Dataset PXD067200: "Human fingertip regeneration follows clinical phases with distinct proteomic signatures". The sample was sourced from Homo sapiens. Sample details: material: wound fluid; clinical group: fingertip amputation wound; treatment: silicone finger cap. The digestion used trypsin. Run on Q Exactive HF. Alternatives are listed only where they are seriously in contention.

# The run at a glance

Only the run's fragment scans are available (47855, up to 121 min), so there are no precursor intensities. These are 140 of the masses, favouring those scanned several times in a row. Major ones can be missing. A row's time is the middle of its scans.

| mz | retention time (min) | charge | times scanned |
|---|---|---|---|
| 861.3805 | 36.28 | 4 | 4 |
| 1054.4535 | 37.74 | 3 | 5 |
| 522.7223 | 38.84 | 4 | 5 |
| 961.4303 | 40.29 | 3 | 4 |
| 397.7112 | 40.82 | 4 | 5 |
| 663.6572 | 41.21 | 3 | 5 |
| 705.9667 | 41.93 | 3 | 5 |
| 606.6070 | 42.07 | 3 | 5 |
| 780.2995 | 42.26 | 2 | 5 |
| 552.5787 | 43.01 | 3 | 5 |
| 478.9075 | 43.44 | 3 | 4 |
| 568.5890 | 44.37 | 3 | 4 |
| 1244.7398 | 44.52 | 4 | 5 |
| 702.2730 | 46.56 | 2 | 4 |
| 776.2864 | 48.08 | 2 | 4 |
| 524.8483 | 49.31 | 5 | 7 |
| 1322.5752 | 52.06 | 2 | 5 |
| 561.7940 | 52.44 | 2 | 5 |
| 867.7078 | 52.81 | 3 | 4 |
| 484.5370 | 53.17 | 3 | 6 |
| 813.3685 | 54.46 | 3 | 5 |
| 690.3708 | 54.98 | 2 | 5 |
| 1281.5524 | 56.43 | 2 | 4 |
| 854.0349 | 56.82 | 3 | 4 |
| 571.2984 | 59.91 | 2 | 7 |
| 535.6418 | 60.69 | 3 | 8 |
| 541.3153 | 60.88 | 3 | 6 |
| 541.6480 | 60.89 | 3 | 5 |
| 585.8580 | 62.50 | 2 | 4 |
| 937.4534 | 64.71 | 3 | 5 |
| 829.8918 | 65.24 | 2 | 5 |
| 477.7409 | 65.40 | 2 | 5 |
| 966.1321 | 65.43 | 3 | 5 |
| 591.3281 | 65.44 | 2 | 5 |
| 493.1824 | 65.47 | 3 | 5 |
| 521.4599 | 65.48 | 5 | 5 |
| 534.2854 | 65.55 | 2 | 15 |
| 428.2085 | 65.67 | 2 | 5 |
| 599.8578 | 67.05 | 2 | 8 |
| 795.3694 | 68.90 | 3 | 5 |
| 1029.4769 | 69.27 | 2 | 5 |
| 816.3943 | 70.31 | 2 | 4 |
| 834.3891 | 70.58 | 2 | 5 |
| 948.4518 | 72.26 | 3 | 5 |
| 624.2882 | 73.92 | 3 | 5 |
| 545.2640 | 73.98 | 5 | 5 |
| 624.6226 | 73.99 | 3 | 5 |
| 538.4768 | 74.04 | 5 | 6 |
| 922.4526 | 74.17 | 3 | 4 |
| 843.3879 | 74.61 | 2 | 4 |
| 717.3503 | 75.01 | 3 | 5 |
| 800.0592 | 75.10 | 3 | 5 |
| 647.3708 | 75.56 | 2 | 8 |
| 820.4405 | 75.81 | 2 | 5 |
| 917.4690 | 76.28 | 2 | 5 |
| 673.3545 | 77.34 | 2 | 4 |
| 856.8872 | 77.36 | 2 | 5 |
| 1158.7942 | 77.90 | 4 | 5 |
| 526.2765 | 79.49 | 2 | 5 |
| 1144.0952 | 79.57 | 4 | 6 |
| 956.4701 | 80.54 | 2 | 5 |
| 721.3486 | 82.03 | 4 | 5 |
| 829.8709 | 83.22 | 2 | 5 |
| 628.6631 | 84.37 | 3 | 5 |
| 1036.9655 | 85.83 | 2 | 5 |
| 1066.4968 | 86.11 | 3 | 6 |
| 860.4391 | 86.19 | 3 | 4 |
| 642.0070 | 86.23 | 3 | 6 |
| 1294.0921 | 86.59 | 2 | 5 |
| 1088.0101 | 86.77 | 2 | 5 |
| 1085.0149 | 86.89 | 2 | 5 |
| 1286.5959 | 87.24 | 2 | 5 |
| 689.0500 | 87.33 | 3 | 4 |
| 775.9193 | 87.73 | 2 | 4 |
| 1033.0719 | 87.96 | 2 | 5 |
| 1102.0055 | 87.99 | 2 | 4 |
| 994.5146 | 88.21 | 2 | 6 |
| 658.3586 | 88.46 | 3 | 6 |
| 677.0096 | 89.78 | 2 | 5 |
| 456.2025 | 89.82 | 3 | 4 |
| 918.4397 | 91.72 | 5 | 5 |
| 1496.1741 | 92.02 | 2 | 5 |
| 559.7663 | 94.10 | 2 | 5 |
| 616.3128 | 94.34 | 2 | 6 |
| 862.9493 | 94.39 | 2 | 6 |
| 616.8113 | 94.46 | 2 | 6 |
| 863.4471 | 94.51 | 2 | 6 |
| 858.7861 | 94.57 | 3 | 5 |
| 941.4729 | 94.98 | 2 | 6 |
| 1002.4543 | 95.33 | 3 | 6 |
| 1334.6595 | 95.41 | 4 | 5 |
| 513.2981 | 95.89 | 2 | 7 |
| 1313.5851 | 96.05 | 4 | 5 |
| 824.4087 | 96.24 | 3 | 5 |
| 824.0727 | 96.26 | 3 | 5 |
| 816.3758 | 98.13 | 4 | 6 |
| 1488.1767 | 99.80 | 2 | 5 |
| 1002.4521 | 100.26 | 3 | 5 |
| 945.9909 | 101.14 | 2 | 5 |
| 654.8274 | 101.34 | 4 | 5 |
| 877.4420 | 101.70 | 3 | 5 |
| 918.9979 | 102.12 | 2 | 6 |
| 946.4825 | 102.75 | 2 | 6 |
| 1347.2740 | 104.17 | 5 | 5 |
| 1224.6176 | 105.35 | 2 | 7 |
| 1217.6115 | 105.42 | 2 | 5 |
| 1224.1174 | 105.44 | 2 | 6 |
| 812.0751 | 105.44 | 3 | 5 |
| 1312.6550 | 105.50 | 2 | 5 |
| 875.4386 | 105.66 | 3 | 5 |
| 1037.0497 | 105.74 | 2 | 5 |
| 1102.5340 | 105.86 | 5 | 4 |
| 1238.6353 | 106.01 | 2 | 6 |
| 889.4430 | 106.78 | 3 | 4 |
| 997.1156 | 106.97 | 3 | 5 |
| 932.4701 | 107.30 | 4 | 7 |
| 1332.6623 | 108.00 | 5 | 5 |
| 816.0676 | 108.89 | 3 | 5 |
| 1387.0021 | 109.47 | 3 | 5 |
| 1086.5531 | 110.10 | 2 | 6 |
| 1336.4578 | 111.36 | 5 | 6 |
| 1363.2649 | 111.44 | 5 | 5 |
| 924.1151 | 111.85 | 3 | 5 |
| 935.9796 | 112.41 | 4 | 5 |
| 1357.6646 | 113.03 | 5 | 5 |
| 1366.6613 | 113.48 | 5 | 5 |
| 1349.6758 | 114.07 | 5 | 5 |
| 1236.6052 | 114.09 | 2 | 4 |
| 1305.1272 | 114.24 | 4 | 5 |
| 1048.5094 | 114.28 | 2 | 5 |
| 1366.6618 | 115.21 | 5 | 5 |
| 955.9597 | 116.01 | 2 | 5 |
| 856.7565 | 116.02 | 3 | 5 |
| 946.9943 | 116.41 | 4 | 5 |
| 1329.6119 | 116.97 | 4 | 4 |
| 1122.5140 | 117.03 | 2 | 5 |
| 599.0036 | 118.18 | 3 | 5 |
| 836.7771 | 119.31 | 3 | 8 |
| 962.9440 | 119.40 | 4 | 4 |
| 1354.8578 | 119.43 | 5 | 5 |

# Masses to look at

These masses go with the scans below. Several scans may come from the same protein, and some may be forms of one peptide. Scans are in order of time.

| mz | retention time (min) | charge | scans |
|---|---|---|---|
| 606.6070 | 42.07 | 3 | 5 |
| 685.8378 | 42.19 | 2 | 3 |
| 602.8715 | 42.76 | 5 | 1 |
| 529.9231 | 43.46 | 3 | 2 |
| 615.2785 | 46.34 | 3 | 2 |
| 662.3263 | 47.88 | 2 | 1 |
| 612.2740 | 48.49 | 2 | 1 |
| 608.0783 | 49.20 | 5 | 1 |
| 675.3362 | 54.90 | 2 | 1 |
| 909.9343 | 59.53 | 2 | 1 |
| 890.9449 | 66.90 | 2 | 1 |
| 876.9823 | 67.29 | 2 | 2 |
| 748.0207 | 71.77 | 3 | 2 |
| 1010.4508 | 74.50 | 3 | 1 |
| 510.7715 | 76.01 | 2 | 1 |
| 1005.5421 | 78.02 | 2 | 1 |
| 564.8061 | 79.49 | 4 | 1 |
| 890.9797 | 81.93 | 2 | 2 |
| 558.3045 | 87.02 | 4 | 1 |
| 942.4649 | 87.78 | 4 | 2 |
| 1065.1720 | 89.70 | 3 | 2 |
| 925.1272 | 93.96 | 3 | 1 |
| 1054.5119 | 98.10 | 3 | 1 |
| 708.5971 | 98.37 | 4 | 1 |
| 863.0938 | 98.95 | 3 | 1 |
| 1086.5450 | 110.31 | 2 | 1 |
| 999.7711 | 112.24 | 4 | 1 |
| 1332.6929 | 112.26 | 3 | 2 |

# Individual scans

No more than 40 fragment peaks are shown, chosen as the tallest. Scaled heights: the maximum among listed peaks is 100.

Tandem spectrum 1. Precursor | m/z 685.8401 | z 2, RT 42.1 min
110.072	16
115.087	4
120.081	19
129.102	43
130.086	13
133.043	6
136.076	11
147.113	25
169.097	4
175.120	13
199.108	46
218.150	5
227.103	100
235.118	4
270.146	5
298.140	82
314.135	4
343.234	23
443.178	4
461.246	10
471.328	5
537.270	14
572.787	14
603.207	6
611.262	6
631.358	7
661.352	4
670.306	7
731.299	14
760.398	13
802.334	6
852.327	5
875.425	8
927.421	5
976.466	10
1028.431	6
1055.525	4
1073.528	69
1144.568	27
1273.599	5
Labelled peaks:
147.113: y1+
343.234: y3+
471.328: y4+
631.358: y5+
760.398: y6+
875.425: y7+
976.466: y8+
1073.528: y9+
537.270: y9++
1144.568: y10+
572.787: y10++
1273.599: y11+
227.103: b2+
298.140: b3+
611.262: b6+
1028.431: b9+
129.102: y1-H2O+
130.086: y1-NH3+
1055.525: y9-H2O+
199.108: a2+
270.146: a3+
169.097: AP internal
314.135: PTD internal
443.178: PTDE internal
603.207: PTDEC(cam) internal
731.299: PTDEC(cam)K internal
133.043: Imm-C(cam)
Candidate peptides:
* PEAPTDEC(cam)KPVK, 0.90
Protein: Serotransferrin (TF, P02787)

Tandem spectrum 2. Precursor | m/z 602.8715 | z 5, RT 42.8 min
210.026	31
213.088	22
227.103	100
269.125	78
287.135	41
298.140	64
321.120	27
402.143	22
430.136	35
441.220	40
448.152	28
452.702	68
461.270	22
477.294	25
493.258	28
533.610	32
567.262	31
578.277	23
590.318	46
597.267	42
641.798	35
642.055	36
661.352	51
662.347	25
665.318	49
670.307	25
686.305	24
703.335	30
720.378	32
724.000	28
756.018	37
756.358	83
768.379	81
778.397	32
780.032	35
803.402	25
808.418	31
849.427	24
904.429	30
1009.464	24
Labelled peaks:
441.220: y3+
578.277: y4+
665.318: y5+
778.397: y6+
849.427: y7+
1009.464: y8+
670.307: y10++
768.379: y12++
756.018: y18+++
448.152: b4+
287.135: y2-NH3+
597.267: y9-H2O++
430.136: b4-H2O+
298.140: PEA internal
756.358: y18+++ M+1
Candidate peptides:
* EGTC(cam)PEAPTDEC(cam)KPVKW(ox)C(cam)ALSHHER, 0.30
* EGTC(cam)PEAPTDEC(cam)KP(ox)VKWC(cam)ALSHHER, 0.05
* something else, 0.65
The peaks do not settle the modification site.
Protein: Serotransferrin (TF, P02787), if the peptide is right

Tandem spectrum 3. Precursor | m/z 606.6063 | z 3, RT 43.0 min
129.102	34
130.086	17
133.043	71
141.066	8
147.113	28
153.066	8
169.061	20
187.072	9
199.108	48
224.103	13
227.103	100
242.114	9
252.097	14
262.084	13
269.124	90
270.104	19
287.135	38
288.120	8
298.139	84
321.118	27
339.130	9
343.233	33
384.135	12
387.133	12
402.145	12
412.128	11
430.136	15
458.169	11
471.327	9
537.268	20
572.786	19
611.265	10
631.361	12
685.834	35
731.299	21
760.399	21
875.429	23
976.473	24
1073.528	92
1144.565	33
Against scan 1, this peptide measures about 447.13 Da heavier. Recurring here: scan 1's y5+, y6+, y7+, y8+, y9+, y9++, y10+ and y10++.
Labelled peaks:
147.113: y1+
343.233: y3+
471.327: y4+
631.361: y5+
760.399: y6+
875.429: y7+
976.473: y8+
1073.528: y9+
537.268: y9++
1144.565: y10+
572.786: y10++
685.834: y12++
187.072: b2+
288.120: b3+
129.102: y1-H2O+
130.086: y1-NH3+
169.061: b2-H2O+
430.136: b4-H2O+
298.139: PEA internal
387.133: C(cam)PE internal
458.169: C(cam)PEA internal
611.265: PEAPTD internal
731.299: PTDEC(cam)K internal
133.043: Imm-C(cam)
Candidate peptides:
* EGTC(cam)PEAPTDEC(cam)KPVK, 0.99
Protein: Serotransferrin (TF, P02787)

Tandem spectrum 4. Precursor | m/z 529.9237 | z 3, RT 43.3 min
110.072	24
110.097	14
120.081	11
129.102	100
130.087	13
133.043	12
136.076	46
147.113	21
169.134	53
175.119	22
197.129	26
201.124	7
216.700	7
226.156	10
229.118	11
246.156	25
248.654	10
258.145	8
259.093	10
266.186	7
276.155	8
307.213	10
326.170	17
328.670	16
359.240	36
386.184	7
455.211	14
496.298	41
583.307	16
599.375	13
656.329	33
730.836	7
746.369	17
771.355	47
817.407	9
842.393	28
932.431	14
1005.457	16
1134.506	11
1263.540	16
Labelled peaks:
175.119: y1+
246.156: y2+
359.240: y3+
496.298: y4+
248.654: y4++
656.329: y5+
328.670: y5++
771.355: y6+
386.184: y6++
842.393: y7+
1005.457: y8+
1134.506: y9+
1263.540: y10+
226.156: b2+
583.307: b5+
746.369: b6+
817.407: b7+
932.431: b8+
307.213: b3-H2O+
169.134: PV-CO internal
197.129: PV internal
201.124: VE-CO internal
229.118: VE internal
259.093: EE internal
326.170: PVE internal
455.211: PVEE internal
110.072: Imm-H
133.043: Imm-C(cam)
136.076: Imm-Y
Candidate peptides:
* KPVEEYAN(deam)C(cam)HLAR, 0.99
Protein: Serotransferrin (TF, P02787)

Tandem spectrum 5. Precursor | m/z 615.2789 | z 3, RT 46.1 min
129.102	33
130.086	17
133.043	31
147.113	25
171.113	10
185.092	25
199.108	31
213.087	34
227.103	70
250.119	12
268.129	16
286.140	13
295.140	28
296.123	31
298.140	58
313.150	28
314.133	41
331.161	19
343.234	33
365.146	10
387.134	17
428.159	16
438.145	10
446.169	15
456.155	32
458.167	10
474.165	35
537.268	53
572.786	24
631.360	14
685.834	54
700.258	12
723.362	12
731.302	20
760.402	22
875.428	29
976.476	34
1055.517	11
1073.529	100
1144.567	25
Relative to scan 3, this peptide measures about 26.02 Da heavier. Shared peaks include scan 3's y6+, y7+, y8+, y9+, y9++, y10+, y10++ and y12++. Moved by the same mass: that scan's b2+ to 213.087, b3+ to 314.133.
Labelled peaks:
147.113: y1+
343.234: y3+
631.360: y5+
760.402: y6+
875.428: y7+
976.476: y8+
1073.529: y9+
537.268: y9++
1144.567: y10+
572.786: y10++
685.834: y12++
213.087: b2+
314.133: b3+
474.165: b4+
700.258: b6+
129.102: y1-H2O+
130.086: y1-NH3+
1055.517: y9-H2O+
296.123: b3-H2O+
456.155: b4-H2O+
185.092: a2+
286.140: a3+
446.169: a4+
171.113: PT-CO internal
199.108: PT internal
227.103: PE internal
298.140: PEA internal
387.134: C(cam)PE internal
458.167: C(cam)PEA internal
731.302: PTDEC(cam)K internal
133.043: Imm-C(cam)
Candidate peptides:
* (+26)-EGTC(cam)PEAPTDEC(cam)KPVK, 0.90
Protein: Serotransferrin (TF, P02787)

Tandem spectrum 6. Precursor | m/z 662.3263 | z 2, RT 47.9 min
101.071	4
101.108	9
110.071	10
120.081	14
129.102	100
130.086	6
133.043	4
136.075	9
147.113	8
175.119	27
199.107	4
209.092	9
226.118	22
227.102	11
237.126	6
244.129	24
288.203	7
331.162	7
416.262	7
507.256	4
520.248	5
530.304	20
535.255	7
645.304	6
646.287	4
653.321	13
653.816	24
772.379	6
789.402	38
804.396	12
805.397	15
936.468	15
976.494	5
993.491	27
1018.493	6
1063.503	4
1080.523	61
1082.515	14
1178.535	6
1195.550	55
Labelled peaks:
175.119: y1+
288.203: y2+
416.262: y3+
530.304: y4+
789.402: y6+
936.468: y7+
993.491: y8+
1080.523: y9+
1195.550: y10+
244.129: b2+
331.162: b3+
535.255: b5+
772.379: y6-NH3+
1063.503: y9-NH3+
1178.535: y10-NH3+
226.118: b2-H2O+
227.102: b2-NH3+
645.304: b6-H2O+
646.287: b6-NH3+
101.108: a1+
507.256: a5+
653.321: precursor-H2O++
653.816: precursor-NH3++
101.071: Imm-Q
120.081: Imm-F
Candidate peptides:
* KDSGFQMNQLR, 0.99
Protein: Serotransferrin (TF, P02787)

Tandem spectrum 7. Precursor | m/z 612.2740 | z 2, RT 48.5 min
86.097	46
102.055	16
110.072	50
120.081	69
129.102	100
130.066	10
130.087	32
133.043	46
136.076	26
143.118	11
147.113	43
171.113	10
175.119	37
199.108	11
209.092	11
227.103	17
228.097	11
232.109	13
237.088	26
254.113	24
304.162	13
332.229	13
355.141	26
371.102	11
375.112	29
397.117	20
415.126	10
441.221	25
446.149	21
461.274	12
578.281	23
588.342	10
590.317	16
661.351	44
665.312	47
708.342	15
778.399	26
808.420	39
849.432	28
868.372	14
Labelled peaks:
175.119: y1+
304.162: y2+
441.221: y3+
578.281: y4+
665.312: y5+
778.399: y6+
849.432: y7+
375.112: b2+
446.149: b3+
86.097: Imm-L/I
102.055: Imm-E
110.072: Imm-H
133.043: Imm-C(cam)
Candidate peptides:
* (fo)-WC(cam)ALSHHER, 0.90
Protein: Serotransferrin (TF, P02787)

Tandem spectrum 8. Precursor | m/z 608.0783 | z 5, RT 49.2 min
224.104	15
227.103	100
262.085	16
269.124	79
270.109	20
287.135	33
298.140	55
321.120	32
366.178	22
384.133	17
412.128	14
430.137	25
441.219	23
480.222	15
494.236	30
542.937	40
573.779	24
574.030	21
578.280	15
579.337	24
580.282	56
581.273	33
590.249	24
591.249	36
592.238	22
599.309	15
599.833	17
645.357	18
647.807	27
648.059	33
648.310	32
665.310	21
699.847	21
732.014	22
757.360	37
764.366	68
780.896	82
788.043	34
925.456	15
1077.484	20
Labelled peaks:
441.219: y3+
578.280: y4+
665.310: y5+
925.456: y14++
287.135: y2-NH3+
270.109: b3-H2O+
430.137: b4-H2O+
Candidate peptides:
* EGTC(cam)PEAPTDEC(cam)K(me3)PVKWC(cam)ALSHHER, 0.20
* EGTC(cam)PEAPTDEC(cam)KPVK(me3)WC(cam)ALSHHER, 0.15
* something else, 0.65
The peaks do not settle the modification site.
Protein: Serotransferrin (TF, P02787), if the peptide is right

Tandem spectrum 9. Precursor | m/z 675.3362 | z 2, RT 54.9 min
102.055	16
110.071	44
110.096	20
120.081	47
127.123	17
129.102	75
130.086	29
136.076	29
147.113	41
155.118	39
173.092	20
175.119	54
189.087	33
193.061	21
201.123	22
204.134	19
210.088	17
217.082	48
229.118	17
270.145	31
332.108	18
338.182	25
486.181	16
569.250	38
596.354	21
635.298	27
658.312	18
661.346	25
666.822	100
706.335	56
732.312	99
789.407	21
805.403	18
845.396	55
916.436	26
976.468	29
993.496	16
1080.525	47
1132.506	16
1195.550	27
Against scan 6, the neutral mass is about 26.02 Da heavier. The peaks in common include scan 6's y1+, y6+, y8+, y9+ and y10+. Shifted by that mass: scan 6's b2+ to 270.145.
Labelled peaks:
175.119: y1+
661.346: y5+
789.407: y6+
993.496: y8+
1080.525: y9+
1195.550: y10+
155.118: b1+
270.145: b2+
976.468: y8-NH3+
127.123: a1+
666.822: precursor-NH3++
120.081: Imm-F
Candidate peptides:
* (+26)-KDSGFQMNQLR, 0.85
* something else, 0.15
Protein: Serotransferrin (TF, P02787)

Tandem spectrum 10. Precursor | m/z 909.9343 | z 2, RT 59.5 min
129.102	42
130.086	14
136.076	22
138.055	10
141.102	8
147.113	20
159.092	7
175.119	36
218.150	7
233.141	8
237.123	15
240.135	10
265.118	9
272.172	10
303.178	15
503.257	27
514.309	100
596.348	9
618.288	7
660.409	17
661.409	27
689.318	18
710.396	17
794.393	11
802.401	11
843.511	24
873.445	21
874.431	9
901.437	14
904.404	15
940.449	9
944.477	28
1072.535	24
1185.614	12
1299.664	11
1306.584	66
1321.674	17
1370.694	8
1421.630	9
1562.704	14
Labelled peaks:
175.119: y1+
303.178: y2+
503.257: y4+
618.288: y5+
689.318: y6+
802.401: y7+
873.445: y8+
1562.704: y14+
240.135: b2-NH3+
901.437: precursor-NH3++
Candidate peptides:
* KQC(cam)ADLETAIADAEQR, 0.99
Protein: Keratin, type II cytoskeletal 72 (KRT72, Q14CN4) (or a close relative)

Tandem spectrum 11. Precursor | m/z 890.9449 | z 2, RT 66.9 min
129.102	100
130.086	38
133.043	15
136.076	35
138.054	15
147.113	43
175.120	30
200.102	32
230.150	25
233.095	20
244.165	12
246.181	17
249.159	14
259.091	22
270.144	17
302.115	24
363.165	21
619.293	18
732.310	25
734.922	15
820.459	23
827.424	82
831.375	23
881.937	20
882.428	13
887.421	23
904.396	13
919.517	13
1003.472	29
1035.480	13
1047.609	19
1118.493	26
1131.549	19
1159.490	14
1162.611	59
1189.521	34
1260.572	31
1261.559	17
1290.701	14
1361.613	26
Labelled peaks:
147.113: y1+
246.181: y2+
820.459: y7+
919.517: y8+
1162.611: y10+
1290.701: y11+
259.091: b2+
129.102: y1-H2O+
130.086: y1-NH3+
881.937: precursor-H2O++
882.428: precursor-NH3++
133.043: Imm-C(cam)
Candidate peptides:
* EEMTKN(deam)QVSLTC(cam)LVK, 0.75
* EEMTKNQ(deam)VSLTC(cam)LVK, 0.20
The peaks do not settle the modification site.
Protein: Immunoglobulin heavy constant gamma 2 (IGHG2, P01859) (or a close relative)

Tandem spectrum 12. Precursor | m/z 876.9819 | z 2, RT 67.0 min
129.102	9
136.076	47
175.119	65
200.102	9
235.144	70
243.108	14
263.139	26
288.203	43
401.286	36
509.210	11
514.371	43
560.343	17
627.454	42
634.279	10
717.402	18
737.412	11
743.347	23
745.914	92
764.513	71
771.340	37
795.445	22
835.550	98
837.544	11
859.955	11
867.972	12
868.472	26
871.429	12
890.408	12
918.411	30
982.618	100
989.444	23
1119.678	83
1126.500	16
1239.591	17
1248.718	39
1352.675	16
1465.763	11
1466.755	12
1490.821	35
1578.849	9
Labelled peaks:
175.119: y1+
288.203: y2+
401.286: y3+
514.371: y4+
627.454: y5+
764.513: y6+
835.550: y7+
982.618: y8+
1119.678: y9+
560.343: y9++
1248.718: y10+
717.402: y12++
1490.821: y13+
745.914: y13++
795.445: y14++
263.139: b2+
634.279: b6+
771.340: b7+
918.411: b8+
989.444: b9+
1126.500: b10+
1239.591: b11+
1352.675: b12+
1465.763: b13+
1578.849: b14+
235.144: a2+
743.347: a7+
890.408: a8+
867.972: precursor-H2O++
868.472: precursor-NH3++
243.108: GGQ internal
136.076: Imm-Y
1466.755: b13+ M+1
Candidate peptides:
* YVGGQEHFAHLLILR, 0.99
Protein: Alpha-1-acid glycoprotein 1 (ORM1, P02763)

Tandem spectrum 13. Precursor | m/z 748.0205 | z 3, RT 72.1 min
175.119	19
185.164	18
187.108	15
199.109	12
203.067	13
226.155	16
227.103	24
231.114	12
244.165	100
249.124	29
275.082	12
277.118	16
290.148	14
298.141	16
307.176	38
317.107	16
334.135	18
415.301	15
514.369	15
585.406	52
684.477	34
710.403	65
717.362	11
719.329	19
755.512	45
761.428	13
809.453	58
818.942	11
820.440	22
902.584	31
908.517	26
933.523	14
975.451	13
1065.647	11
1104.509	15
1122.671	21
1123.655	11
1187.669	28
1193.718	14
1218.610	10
Labelled peaks: no assignments
Candidate peptides: no reliable match

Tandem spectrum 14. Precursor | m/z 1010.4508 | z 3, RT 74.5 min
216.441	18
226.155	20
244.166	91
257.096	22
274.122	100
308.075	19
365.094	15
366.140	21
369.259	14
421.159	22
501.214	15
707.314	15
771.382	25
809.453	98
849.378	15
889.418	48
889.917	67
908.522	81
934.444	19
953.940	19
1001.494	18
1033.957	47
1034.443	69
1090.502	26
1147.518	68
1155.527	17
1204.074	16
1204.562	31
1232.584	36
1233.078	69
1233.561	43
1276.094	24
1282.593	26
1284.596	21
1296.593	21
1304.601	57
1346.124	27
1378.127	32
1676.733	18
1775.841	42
Labelled peaks: no assignments
Candidate peptides: no peptide assigned

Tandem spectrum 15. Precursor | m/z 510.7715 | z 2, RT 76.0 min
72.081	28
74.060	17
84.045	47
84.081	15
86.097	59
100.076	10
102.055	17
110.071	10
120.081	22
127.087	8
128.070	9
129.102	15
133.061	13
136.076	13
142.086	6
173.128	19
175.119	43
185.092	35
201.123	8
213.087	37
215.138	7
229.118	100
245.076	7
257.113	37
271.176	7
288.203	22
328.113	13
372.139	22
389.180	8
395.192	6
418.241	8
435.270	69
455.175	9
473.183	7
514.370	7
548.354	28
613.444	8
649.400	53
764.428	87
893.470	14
Labelled peaks:
175.119: y1+
288.203: y2+
435.270: y3+
548.354: y4+
649.400: y5+
764.428: y6+
893.470: y7+
128.070: b1+
257.113: b2+
372.139: b3+
473.183: b4+
271.176: y2-NH3+
418.241: y3-NH3+
455.175: b4-H2O+
100.076: a1+
229.118: a2+
215.138: TI internal
245.076: ED internal
74.060: Imm-T
84.045: Imm-E-H2O
86.097: Imm-L/I
102.055: Imm-E
120.081: Imm-F
Candidate peptides:
* (+26)-TEDTIFLR, 0.85
* something else, 0.15
Protein: Alpha-1-acid glycoprotein 1 (ORM1, P02763) (or a close relative)

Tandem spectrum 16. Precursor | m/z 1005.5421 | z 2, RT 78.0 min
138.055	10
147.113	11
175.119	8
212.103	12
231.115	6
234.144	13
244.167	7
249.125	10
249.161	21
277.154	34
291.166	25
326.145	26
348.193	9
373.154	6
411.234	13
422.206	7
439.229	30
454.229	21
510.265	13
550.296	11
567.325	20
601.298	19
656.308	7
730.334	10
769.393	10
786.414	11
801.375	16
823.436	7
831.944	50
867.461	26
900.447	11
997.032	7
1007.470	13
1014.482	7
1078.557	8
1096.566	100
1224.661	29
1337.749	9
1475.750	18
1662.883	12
Labelled peaks:
147.113: y1+
234.144: y2+
291.166: y3+
454.229: y4+
601.298: y5+
730.334: y6+
801.375: y7+
900.447: y8+
1096.566: y10+
1224.661: y11+
1337.749: y12+
1662.883: y15+
831.944: y15++
867.461: y16++
277.154: b2+
348.193: b3+
786.414: b7+
1078.557: y10-H2O+
823.436: y15-NH3++
656.308: b6-NH3+
769.393: b7-NH3+
249.161: a2+
997.032: precursor-NH3++
212.103: PN internal
326.145: PNN internal
439.229: PNNL internal
567.325: PNNLK internal
Candidate peptides:
* YLAPNNLKPVVAEFYGSK, 0.99
Protein: Serotransferrin (TF, P02787)

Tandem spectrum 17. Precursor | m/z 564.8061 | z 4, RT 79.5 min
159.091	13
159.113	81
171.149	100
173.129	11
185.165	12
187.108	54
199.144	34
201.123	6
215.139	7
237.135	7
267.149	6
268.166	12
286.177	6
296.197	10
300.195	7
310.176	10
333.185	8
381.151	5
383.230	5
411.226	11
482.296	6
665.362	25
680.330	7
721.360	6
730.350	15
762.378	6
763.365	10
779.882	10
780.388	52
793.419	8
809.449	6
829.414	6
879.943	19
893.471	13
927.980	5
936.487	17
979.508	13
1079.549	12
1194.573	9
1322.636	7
Labelled peaks:
310.176: y2+
780.388: y6+
893.471: y7+
1079.549: y8+
1194.573: y9+
1322.636: y10+
730.350: y11++
779.882: y12++
829.414: y13++
879.943: y14++
936.487: y15++
199.144: b2+
286.177: b3+
762.378: y6-H2O+
763.365: y6-NH3+
927.980: y15-NH3++
268.166: b3-H2O+
171.149: a2+
159.113: VS-CO internal
173.129: TV-CO internal
187.108: VS internal
201.123: TV internal
215.139: LT internal
237.135: VH internal
381.151: HQD internal
159.091: Imm-W
Candidate peptides:
* VVSVLTVVHQDWLNGK(ac)EYK, 0.80
* something else, 0.20
Protein: Immunoglobulin heavy constant gamma 2 (IGHG2, P01859), if the peptide is right

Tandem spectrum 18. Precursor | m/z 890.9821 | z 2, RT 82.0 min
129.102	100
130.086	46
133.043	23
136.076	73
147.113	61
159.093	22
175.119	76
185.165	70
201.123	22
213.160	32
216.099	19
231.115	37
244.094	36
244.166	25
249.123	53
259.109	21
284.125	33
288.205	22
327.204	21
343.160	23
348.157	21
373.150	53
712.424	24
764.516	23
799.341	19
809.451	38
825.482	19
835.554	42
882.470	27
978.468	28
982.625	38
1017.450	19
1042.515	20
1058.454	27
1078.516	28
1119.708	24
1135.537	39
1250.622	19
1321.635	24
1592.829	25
Labelled peaks:
175.119: y1+
288.205: y2+
764.516: y6+
835.554: y7+
982.625: y8+
348.157: b3+
799.341: b7+
1017.450: b9+
882.470: precursor-NH3++
136.076: Imm-Y
Candidate peptides:
* (fo)-YVGGQEHFAHLLILR, 0.30
* something else, 0.70
Protein: Alpha-1-acid glycoprotein 1 (ORM1, P02763), if the peptide is right

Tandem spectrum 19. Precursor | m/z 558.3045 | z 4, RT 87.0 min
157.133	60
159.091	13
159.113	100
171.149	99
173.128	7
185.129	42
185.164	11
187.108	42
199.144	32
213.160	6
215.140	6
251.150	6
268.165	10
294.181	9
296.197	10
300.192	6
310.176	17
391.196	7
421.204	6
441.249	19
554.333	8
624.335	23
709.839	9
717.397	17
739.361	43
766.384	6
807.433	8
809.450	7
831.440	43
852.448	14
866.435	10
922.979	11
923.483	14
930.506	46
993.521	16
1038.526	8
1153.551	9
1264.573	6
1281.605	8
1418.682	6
Labelled peaks:
310.176: y2+
624.335: y5+
923.483: y15++
199.144: b2+
421.204: y3-H2O+
268.165: b3-H2O+
171.149: a2+
300.192: SVL internal
159.091: Imm-W
Candidate peptides:
* VVSVLTVVHQDW(ox)LNGKEYK, 0.30
* VVSVLTVVH(ox)QDWLNGKEYK, 0.10
* something else, 0.60
The peaks do not settle the modification site.
Protein: Immunoglobulin heavy constant gamma 2 (IGHG2, P01859), if the peptide is right

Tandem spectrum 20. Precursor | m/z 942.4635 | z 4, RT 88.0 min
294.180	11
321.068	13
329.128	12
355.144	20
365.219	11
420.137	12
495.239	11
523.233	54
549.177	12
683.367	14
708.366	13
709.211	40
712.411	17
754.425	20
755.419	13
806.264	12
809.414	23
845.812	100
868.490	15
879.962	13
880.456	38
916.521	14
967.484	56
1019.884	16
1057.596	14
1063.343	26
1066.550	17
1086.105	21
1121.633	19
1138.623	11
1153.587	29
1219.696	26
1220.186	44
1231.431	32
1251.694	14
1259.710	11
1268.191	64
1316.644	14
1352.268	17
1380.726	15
Labelled peaks:
916.521: y15++
1220.186: y22++
321.068: b2+
420.137: b3+
549.177: b4+
709.211: b5+
806.264: b6+
1063.343: b8+
1231.431: b10+
1259.710: y23-H2O++
294.180: PPV internal
329.128: C(cam)PA internal
355.144: C(cam)PP internal
365.219: PPK(ac) internal
523.233: PPC(cam)PA internal
Candidate peptides:
* C(cam)C(cam)VEC(cam)PPC(cam)PAPPVAGPSVFLFPPK(ac)PKDTLMISR, 0.20
* C(cam)C(cam)VEC(cam)PPC(cam)PAPPVAGPSVFLFPPKPK(ac)DTLMISR, 0.10
* something else, 0.70
The peaks do not settle the modification site.
Protein: Immunoglobulin heavy constant gamma 2 (IGHG2, P01859), if the peptide is right

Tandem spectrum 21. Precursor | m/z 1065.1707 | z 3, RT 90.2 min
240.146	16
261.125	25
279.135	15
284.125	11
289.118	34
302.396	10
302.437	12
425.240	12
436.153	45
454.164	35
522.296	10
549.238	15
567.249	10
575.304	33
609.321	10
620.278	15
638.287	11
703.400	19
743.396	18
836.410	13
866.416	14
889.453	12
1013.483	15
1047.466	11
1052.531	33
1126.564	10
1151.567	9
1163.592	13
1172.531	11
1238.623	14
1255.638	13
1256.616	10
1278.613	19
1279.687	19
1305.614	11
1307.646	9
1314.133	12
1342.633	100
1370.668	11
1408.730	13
Labelled peaks:
575.304: y5+
703.400: y6+
889.453: y8+
1052.531: y9+
1238.623: y11+
1408.730: y13+
1278.613: y22++
1314.133: y23++
1370.668: y24++
454.164: b3+
567.249: b4+
638.287: b5+
1305.614: y23-NH3++
289.118: b2-H2O+
436.153: b3-H2O+
549.238: b4-H2O+
620.278: b5-H2O+
279.135: a2+
261.125: M(ox)L internal
Candidate peptides:
* (ac)-TYM(ox)LAFDVNDEKNWGLSVYADKPETTK, 0.40
* something else, 0.60
Protein: Alpha-1-acid glycoprotein 1 (ORM1, P02763), if the peptide is right

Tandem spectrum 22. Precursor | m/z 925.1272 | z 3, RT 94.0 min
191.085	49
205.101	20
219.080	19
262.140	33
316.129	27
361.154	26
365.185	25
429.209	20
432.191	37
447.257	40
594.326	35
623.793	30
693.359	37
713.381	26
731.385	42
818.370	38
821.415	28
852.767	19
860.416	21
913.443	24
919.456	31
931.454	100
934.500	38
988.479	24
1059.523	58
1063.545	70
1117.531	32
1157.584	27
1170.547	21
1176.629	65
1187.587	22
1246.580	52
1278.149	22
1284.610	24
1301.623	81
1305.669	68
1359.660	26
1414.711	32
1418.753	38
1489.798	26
Labelled peaks:
262.140: y2+
447.257: y4+
594.326: y5+
731.385: y6+
988.479: y8+
1059.523: y9+
1187.587: y10+
1301.623: y11+
1414.711: y12+
1278.149: y22++
219.080: b2+
818.370: b8+
931.454: b9+
1117.531: b10+
1246.580: b11+
623.793: b11++
1359.660: b12+
1170.547: y10-NH3+
1284.610: y11-NH3+
913.443: b9-H2O+
191.085: a2+
919.456: precursor-NH3+++
316.129: WE internal
Candidate peptides:
* SMGGKEDLIWELLNQAQEHFGKDK, 0.99
Protein: Serotransferrin (TF, P02787)

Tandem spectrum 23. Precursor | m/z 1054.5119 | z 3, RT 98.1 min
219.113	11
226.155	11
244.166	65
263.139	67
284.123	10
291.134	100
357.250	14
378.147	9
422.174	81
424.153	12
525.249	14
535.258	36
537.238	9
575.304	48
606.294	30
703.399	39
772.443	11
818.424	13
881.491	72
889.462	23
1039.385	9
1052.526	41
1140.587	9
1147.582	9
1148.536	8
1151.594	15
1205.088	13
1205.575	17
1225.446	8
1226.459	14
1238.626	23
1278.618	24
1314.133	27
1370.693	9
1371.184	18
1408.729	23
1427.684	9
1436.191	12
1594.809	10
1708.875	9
Labelled peaks:
575.304: y5+
703.399: y6+
818.424: y7+
889.462: y8+
1052.526: y9+
1151.594: y10+
1238.626: y11+
1408.729: y13+
1594.809: y14+
1205.088: y21++
1278.618: y22++
1314.133: y23++
1436.191: y25++
291.134: b2+
422.174: b3+
535.258: b4+
606.294: b5+
1427.684: y25-NH3++
263.139: a2+
219.113: AF internal
226.155: KP internal
Candidate peptides:
* (+26)-TYMLAFDVNDEKNWGLSVYADKPETTK, 0.85
* something else, 0.15
Protein: Alpha-1-acid glycoprotein 1 (ORM1, P02763)

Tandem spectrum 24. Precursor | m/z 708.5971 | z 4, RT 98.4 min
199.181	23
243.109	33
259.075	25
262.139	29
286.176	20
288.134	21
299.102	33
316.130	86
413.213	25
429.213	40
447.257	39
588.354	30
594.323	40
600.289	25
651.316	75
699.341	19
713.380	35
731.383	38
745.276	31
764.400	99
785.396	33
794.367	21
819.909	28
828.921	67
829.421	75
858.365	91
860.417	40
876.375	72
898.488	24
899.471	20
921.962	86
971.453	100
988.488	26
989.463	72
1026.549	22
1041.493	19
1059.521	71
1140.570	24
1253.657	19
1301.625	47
Relative to scan 22, this peptide measures about 58.00 Da heavier. Shared peaks include scan 22's y2+, y4+, y5+, y6+, y8+, y9+ and y11+. Moved by the same mass: that scan's b8+ to 876.375, b9+ to 989.463.
Labelled peaks:
262.139: y2+
447.257: y4+
594.323: y5+
731.383: y6+
860.417: y7+
988.488: y8+
1059.521: y9+
1301.625: y11+
651.316: y11++
764.400: y13++
828.921: y14++
921.962: y15++
876.375: b8+
989.463: b9+
713.380: y6-H2O+
699.341: y12-NH3++
819.909: y14-H2O++
259.075: b2-H2O+
745.276: b7-H2O+
858.365: b8-H2O+
971.453: b9-H2O+
243.109: NQ internal
288.134: WE-CO internal
316.130: WE internal
429.213: IWE internal
829.421: y14++ M+1
Candidate peptides:
* (ac)-SM(ox)GGKEDLIWELLNQAQEHFGKDK, 0.85
* something else, 0.15
Protein: Serotransferrin (TF, P02787)

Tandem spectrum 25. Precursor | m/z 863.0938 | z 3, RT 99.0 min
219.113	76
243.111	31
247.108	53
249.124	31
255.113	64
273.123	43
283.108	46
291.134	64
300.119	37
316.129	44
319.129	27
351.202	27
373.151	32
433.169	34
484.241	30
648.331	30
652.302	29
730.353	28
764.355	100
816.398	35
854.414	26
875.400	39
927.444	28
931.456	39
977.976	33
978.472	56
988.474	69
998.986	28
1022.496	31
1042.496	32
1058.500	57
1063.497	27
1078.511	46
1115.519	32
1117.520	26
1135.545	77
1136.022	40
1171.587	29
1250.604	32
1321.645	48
Labelled peaks:
351.202: y3+
816.398: y7+
1058.500: y9+
1171.587: y10+
988.474: b9+
652.302: b11++
Candidate peptides:
* SMGGK(cam)EDLIWELLNQAQEHFGK, 0.25
* (cam)-SMGGKEDLIWELLNQAQEHFGK, 0.05
* something else, 0.70
The peaks do not settle the modification site.
Protein: Serotransferrin (TF, P02787), if the peptide is right

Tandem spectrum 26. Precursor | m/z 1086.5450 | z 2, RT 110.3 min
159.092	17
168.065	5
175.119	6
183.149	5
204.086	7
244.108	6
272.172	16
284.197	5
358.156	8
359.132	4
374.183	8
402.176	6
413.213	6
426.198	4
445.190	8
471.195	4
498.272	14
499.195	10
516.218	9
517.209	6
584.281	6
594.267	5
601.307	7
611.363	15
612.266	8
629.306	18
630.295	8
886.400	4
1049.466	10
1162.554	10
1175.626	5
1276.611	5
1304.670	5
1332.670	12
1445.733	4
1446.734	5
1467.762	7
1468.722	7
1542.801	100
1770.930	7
Labelled peaks:
175.119: y1+
272.172: y2+
498.272: y4+
886.400: y7+
1049.466: y8+
1162.554: y9+
1332.670: y11+
1445.733: y12+
1542.801: y13+
1770.930: y15+
402.176: b4+
517.209: b5+
630.295: b6+
1446.734: b13+
629.306: y10-H2O++
499.195: b5-H2O+
612.266: b6-H2O+
374.183: a4+
244.108: GW internal
284.197: IGL internal
359.132: GWN(deam) internal
159.092: Imm-W
Candidate peptides:
* SAGWN(deam)IPIGLLYC(cam)DLPEPR, 0.85
* SAGWNIPIGLLYC(cam)DLPEPR at M+1, 0.10
The extra dalton could be deamidation or an isotope peak.
Protein: Serotransferrin (TF, P02787)

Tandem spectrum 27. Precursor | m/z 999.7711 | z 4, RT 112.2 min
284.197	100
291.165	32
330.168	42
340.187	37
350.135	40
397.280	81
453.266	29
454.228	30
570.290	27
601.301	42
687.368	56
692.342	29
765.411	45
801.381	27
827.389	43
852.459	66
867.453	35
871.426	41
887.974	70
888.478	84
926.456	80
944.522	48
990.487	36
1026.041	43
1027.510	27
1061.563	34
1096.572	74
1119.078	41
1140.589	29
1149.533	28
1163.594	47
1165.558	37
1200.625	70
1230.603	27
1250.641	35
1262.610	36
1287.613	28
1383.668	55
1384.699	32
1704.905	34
Labelled peaks:
291.165: y3+
454.228: y4+
601.301: y5+
801.381: y7+
1096.572: y10+
1704.905: y15+
888.478: y16++
1250.641: y22++
570.290: b6+
827.389: b9+
926.456: b10+
1027.510: b11+
1140.589: b12+
1383.668: b15+
330.168: TLD internal
350.135: YDA internal
Candidate peptides:
* AIAANEADAVTLDAGLVYDAYLAPNNLK(me3)PVVAEFYGSK, 0.35
* something else, 0.65
Protein: Serotransferrin (TF, P02787), if the peptide is right

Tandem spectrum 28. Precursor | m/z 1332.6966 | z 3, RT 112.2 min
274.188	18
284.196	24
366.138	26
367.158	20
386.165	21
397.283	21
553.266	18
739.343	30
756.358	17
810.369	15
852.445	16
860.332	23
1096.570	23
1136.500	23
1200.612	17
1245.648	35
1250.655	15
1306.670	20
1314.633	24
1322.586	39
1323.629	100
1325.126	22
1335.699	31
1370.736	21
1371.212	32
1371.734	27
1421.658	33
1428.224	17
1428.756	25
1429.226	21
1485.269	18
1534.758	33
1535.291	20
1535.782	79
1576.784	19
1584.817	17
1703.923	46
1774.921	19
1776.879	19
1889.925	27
Labelled peaks:
1096.570: y10+
1250.655: y22++
1335.699: y24++
1371.212: y25++
1428.756: y26++
1485.269: y27++
1535.782: y28++
756.358: b8+
553.266: b6-NH3+
810.369: b9-NH3+
386.165: AANE internal
Candidate peptides:
* AIAANEADAVTLDAGLVYDAYLAPNNLK(me3)PVVAEFYGSK, 0.30
* something else, 0.70
Protein: Serotransferrin (TF, P02787), if the peptide is right

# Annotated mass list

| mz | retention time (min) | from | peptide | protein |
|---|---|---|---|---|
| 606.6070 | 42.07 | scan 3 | EGTC(cam)PEAPTDEC(cam)KPVK | TF |
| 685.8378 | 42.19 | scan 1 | PEAPTDEC(cam)KPVK | TF |
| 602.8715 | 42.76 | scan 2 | EGTC(cam)PEAPTDEC(cam)KPVKW(ox)C(cam)ALSHHER (only a guess) | TF, if the peptide is right |
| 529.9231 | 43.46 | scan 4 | KPVEEYAN(deam)C(cam)HLAR | TF |
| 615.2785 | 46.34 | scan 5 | (+26)-EGTC(cam)PEAPTDEC(cam)KPVK | TF |
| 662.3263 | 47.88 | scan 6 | KDSGFQMNQLR | TF |
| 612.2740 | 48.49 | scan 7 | (fo)-WC(cam)ALSHHER | TF |
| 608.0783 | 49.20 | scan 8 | EGTC(cam)PEAPTDEC(cam)K(me3)PVKWC(cam)ALSHHER (only a guess) | TF, if the peptide is right |
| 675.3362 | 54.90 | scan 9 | (+26)-KDSGFQMNQLR | TF |
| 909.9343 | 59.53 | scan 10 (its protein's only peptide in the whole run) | KQC(cam)ADLETAIADAEQR | KRT72 (or a close relative) (rests on one peptide) |
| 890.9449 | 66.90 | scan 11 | EEMTKN(deam)QVSLTC(cam)LVK (site uncertain) | IGHG2 (or a close relative) |
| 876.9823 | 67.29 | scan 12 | YVGGQEHFAHLLILR | ORM1 |
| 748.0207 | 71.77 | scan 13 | no label | - |
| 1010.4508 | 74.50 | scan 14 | no label | - |
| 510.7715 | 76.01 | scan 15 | (+26)-TEDTIFLR | ORM1 (or a close relative) |
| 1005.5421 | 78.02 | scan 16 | YLAPNNLKPVVAEFYGSK | TF |
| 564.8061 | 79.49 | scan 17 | VVSVLTVVHQDWLNGK(ac)EYK (uncertain) | IGHG2, if the peptide is right |
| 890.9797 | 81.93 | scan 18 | (fo)-YVGGQEHFAHLLILR (only a guess) | ORM1, if the peptide is right |
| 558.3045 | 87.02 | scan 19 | VVSVLTVVHQDW(ox)LNGKEYK (only a guess) | IGHG2, if the peptide is right |
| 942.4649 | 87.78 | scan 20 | C(cam)C(cam)VEC(cam)PPC(cam)PAPPVAGPSVFLFPPK(ac)PKDTLMISR (only a guess) | IGHG2, if the peptide is right |
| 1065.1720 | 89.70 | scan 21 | (ac)-TYM(ox)LAFDVNDEKNWGLSVYADKPETTK (only a guess) | ORM1, if the peptide is right |
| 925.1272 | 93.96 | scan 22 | SMGGKEDLIWELLNQAQEHFGKDK | TF |
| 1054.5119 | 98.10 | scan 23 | (+26)-TYMLAFDVNDEKNWGLSVYADKPETTK | ORM1 |
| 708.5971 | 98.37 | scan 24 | (ac)-SM(ox)GGKEDLIWELLNQAQEHFGKDK | TF |
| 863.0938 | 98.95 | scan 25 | SMGGK(cam)EDLIWELLNQAQEHFGK (only a guess) | TF, if the peptide is right |
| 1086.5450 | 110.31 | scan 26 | SAGWN(deam)IPIGLLYC(cam)DLPEPR | TF |
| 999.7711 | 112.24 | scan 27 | AIAANEADAVTLDAGLVYDAYLAPNNLK(me3)PVVAEFYGSK (only a guess) | TF, if the peptide is right |
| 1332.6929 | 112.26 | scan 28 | AIAANEADAVTLDAGLVYDAYLAPNNLK(me3)PVVAEFYGSK (only a guess) | TF, if the peptide is right |

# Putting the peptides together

- Scans 1, 3, 4, 5, 6, 7, 9, 16, 22, 24 and 26: 8 peptides of Serotransferrin (TF, P02787). These scans cover residues 90-107, 122-132, 144-162, 274-297, 347-371 and 588-600 of its 698 residues. Scans 2, 8, 25, 27 and 28 may belong here too.
- Scans 12, 15 and 23: 3 peptides of Alpha-1-acid glycoprotein 1 (ORM1, P02763). These scans cover residues 74-81, 109-123 and 127-153 of its 201 residues. 1 of the peptides could also come from a close relative. Scans 18 and 21 may belong here too.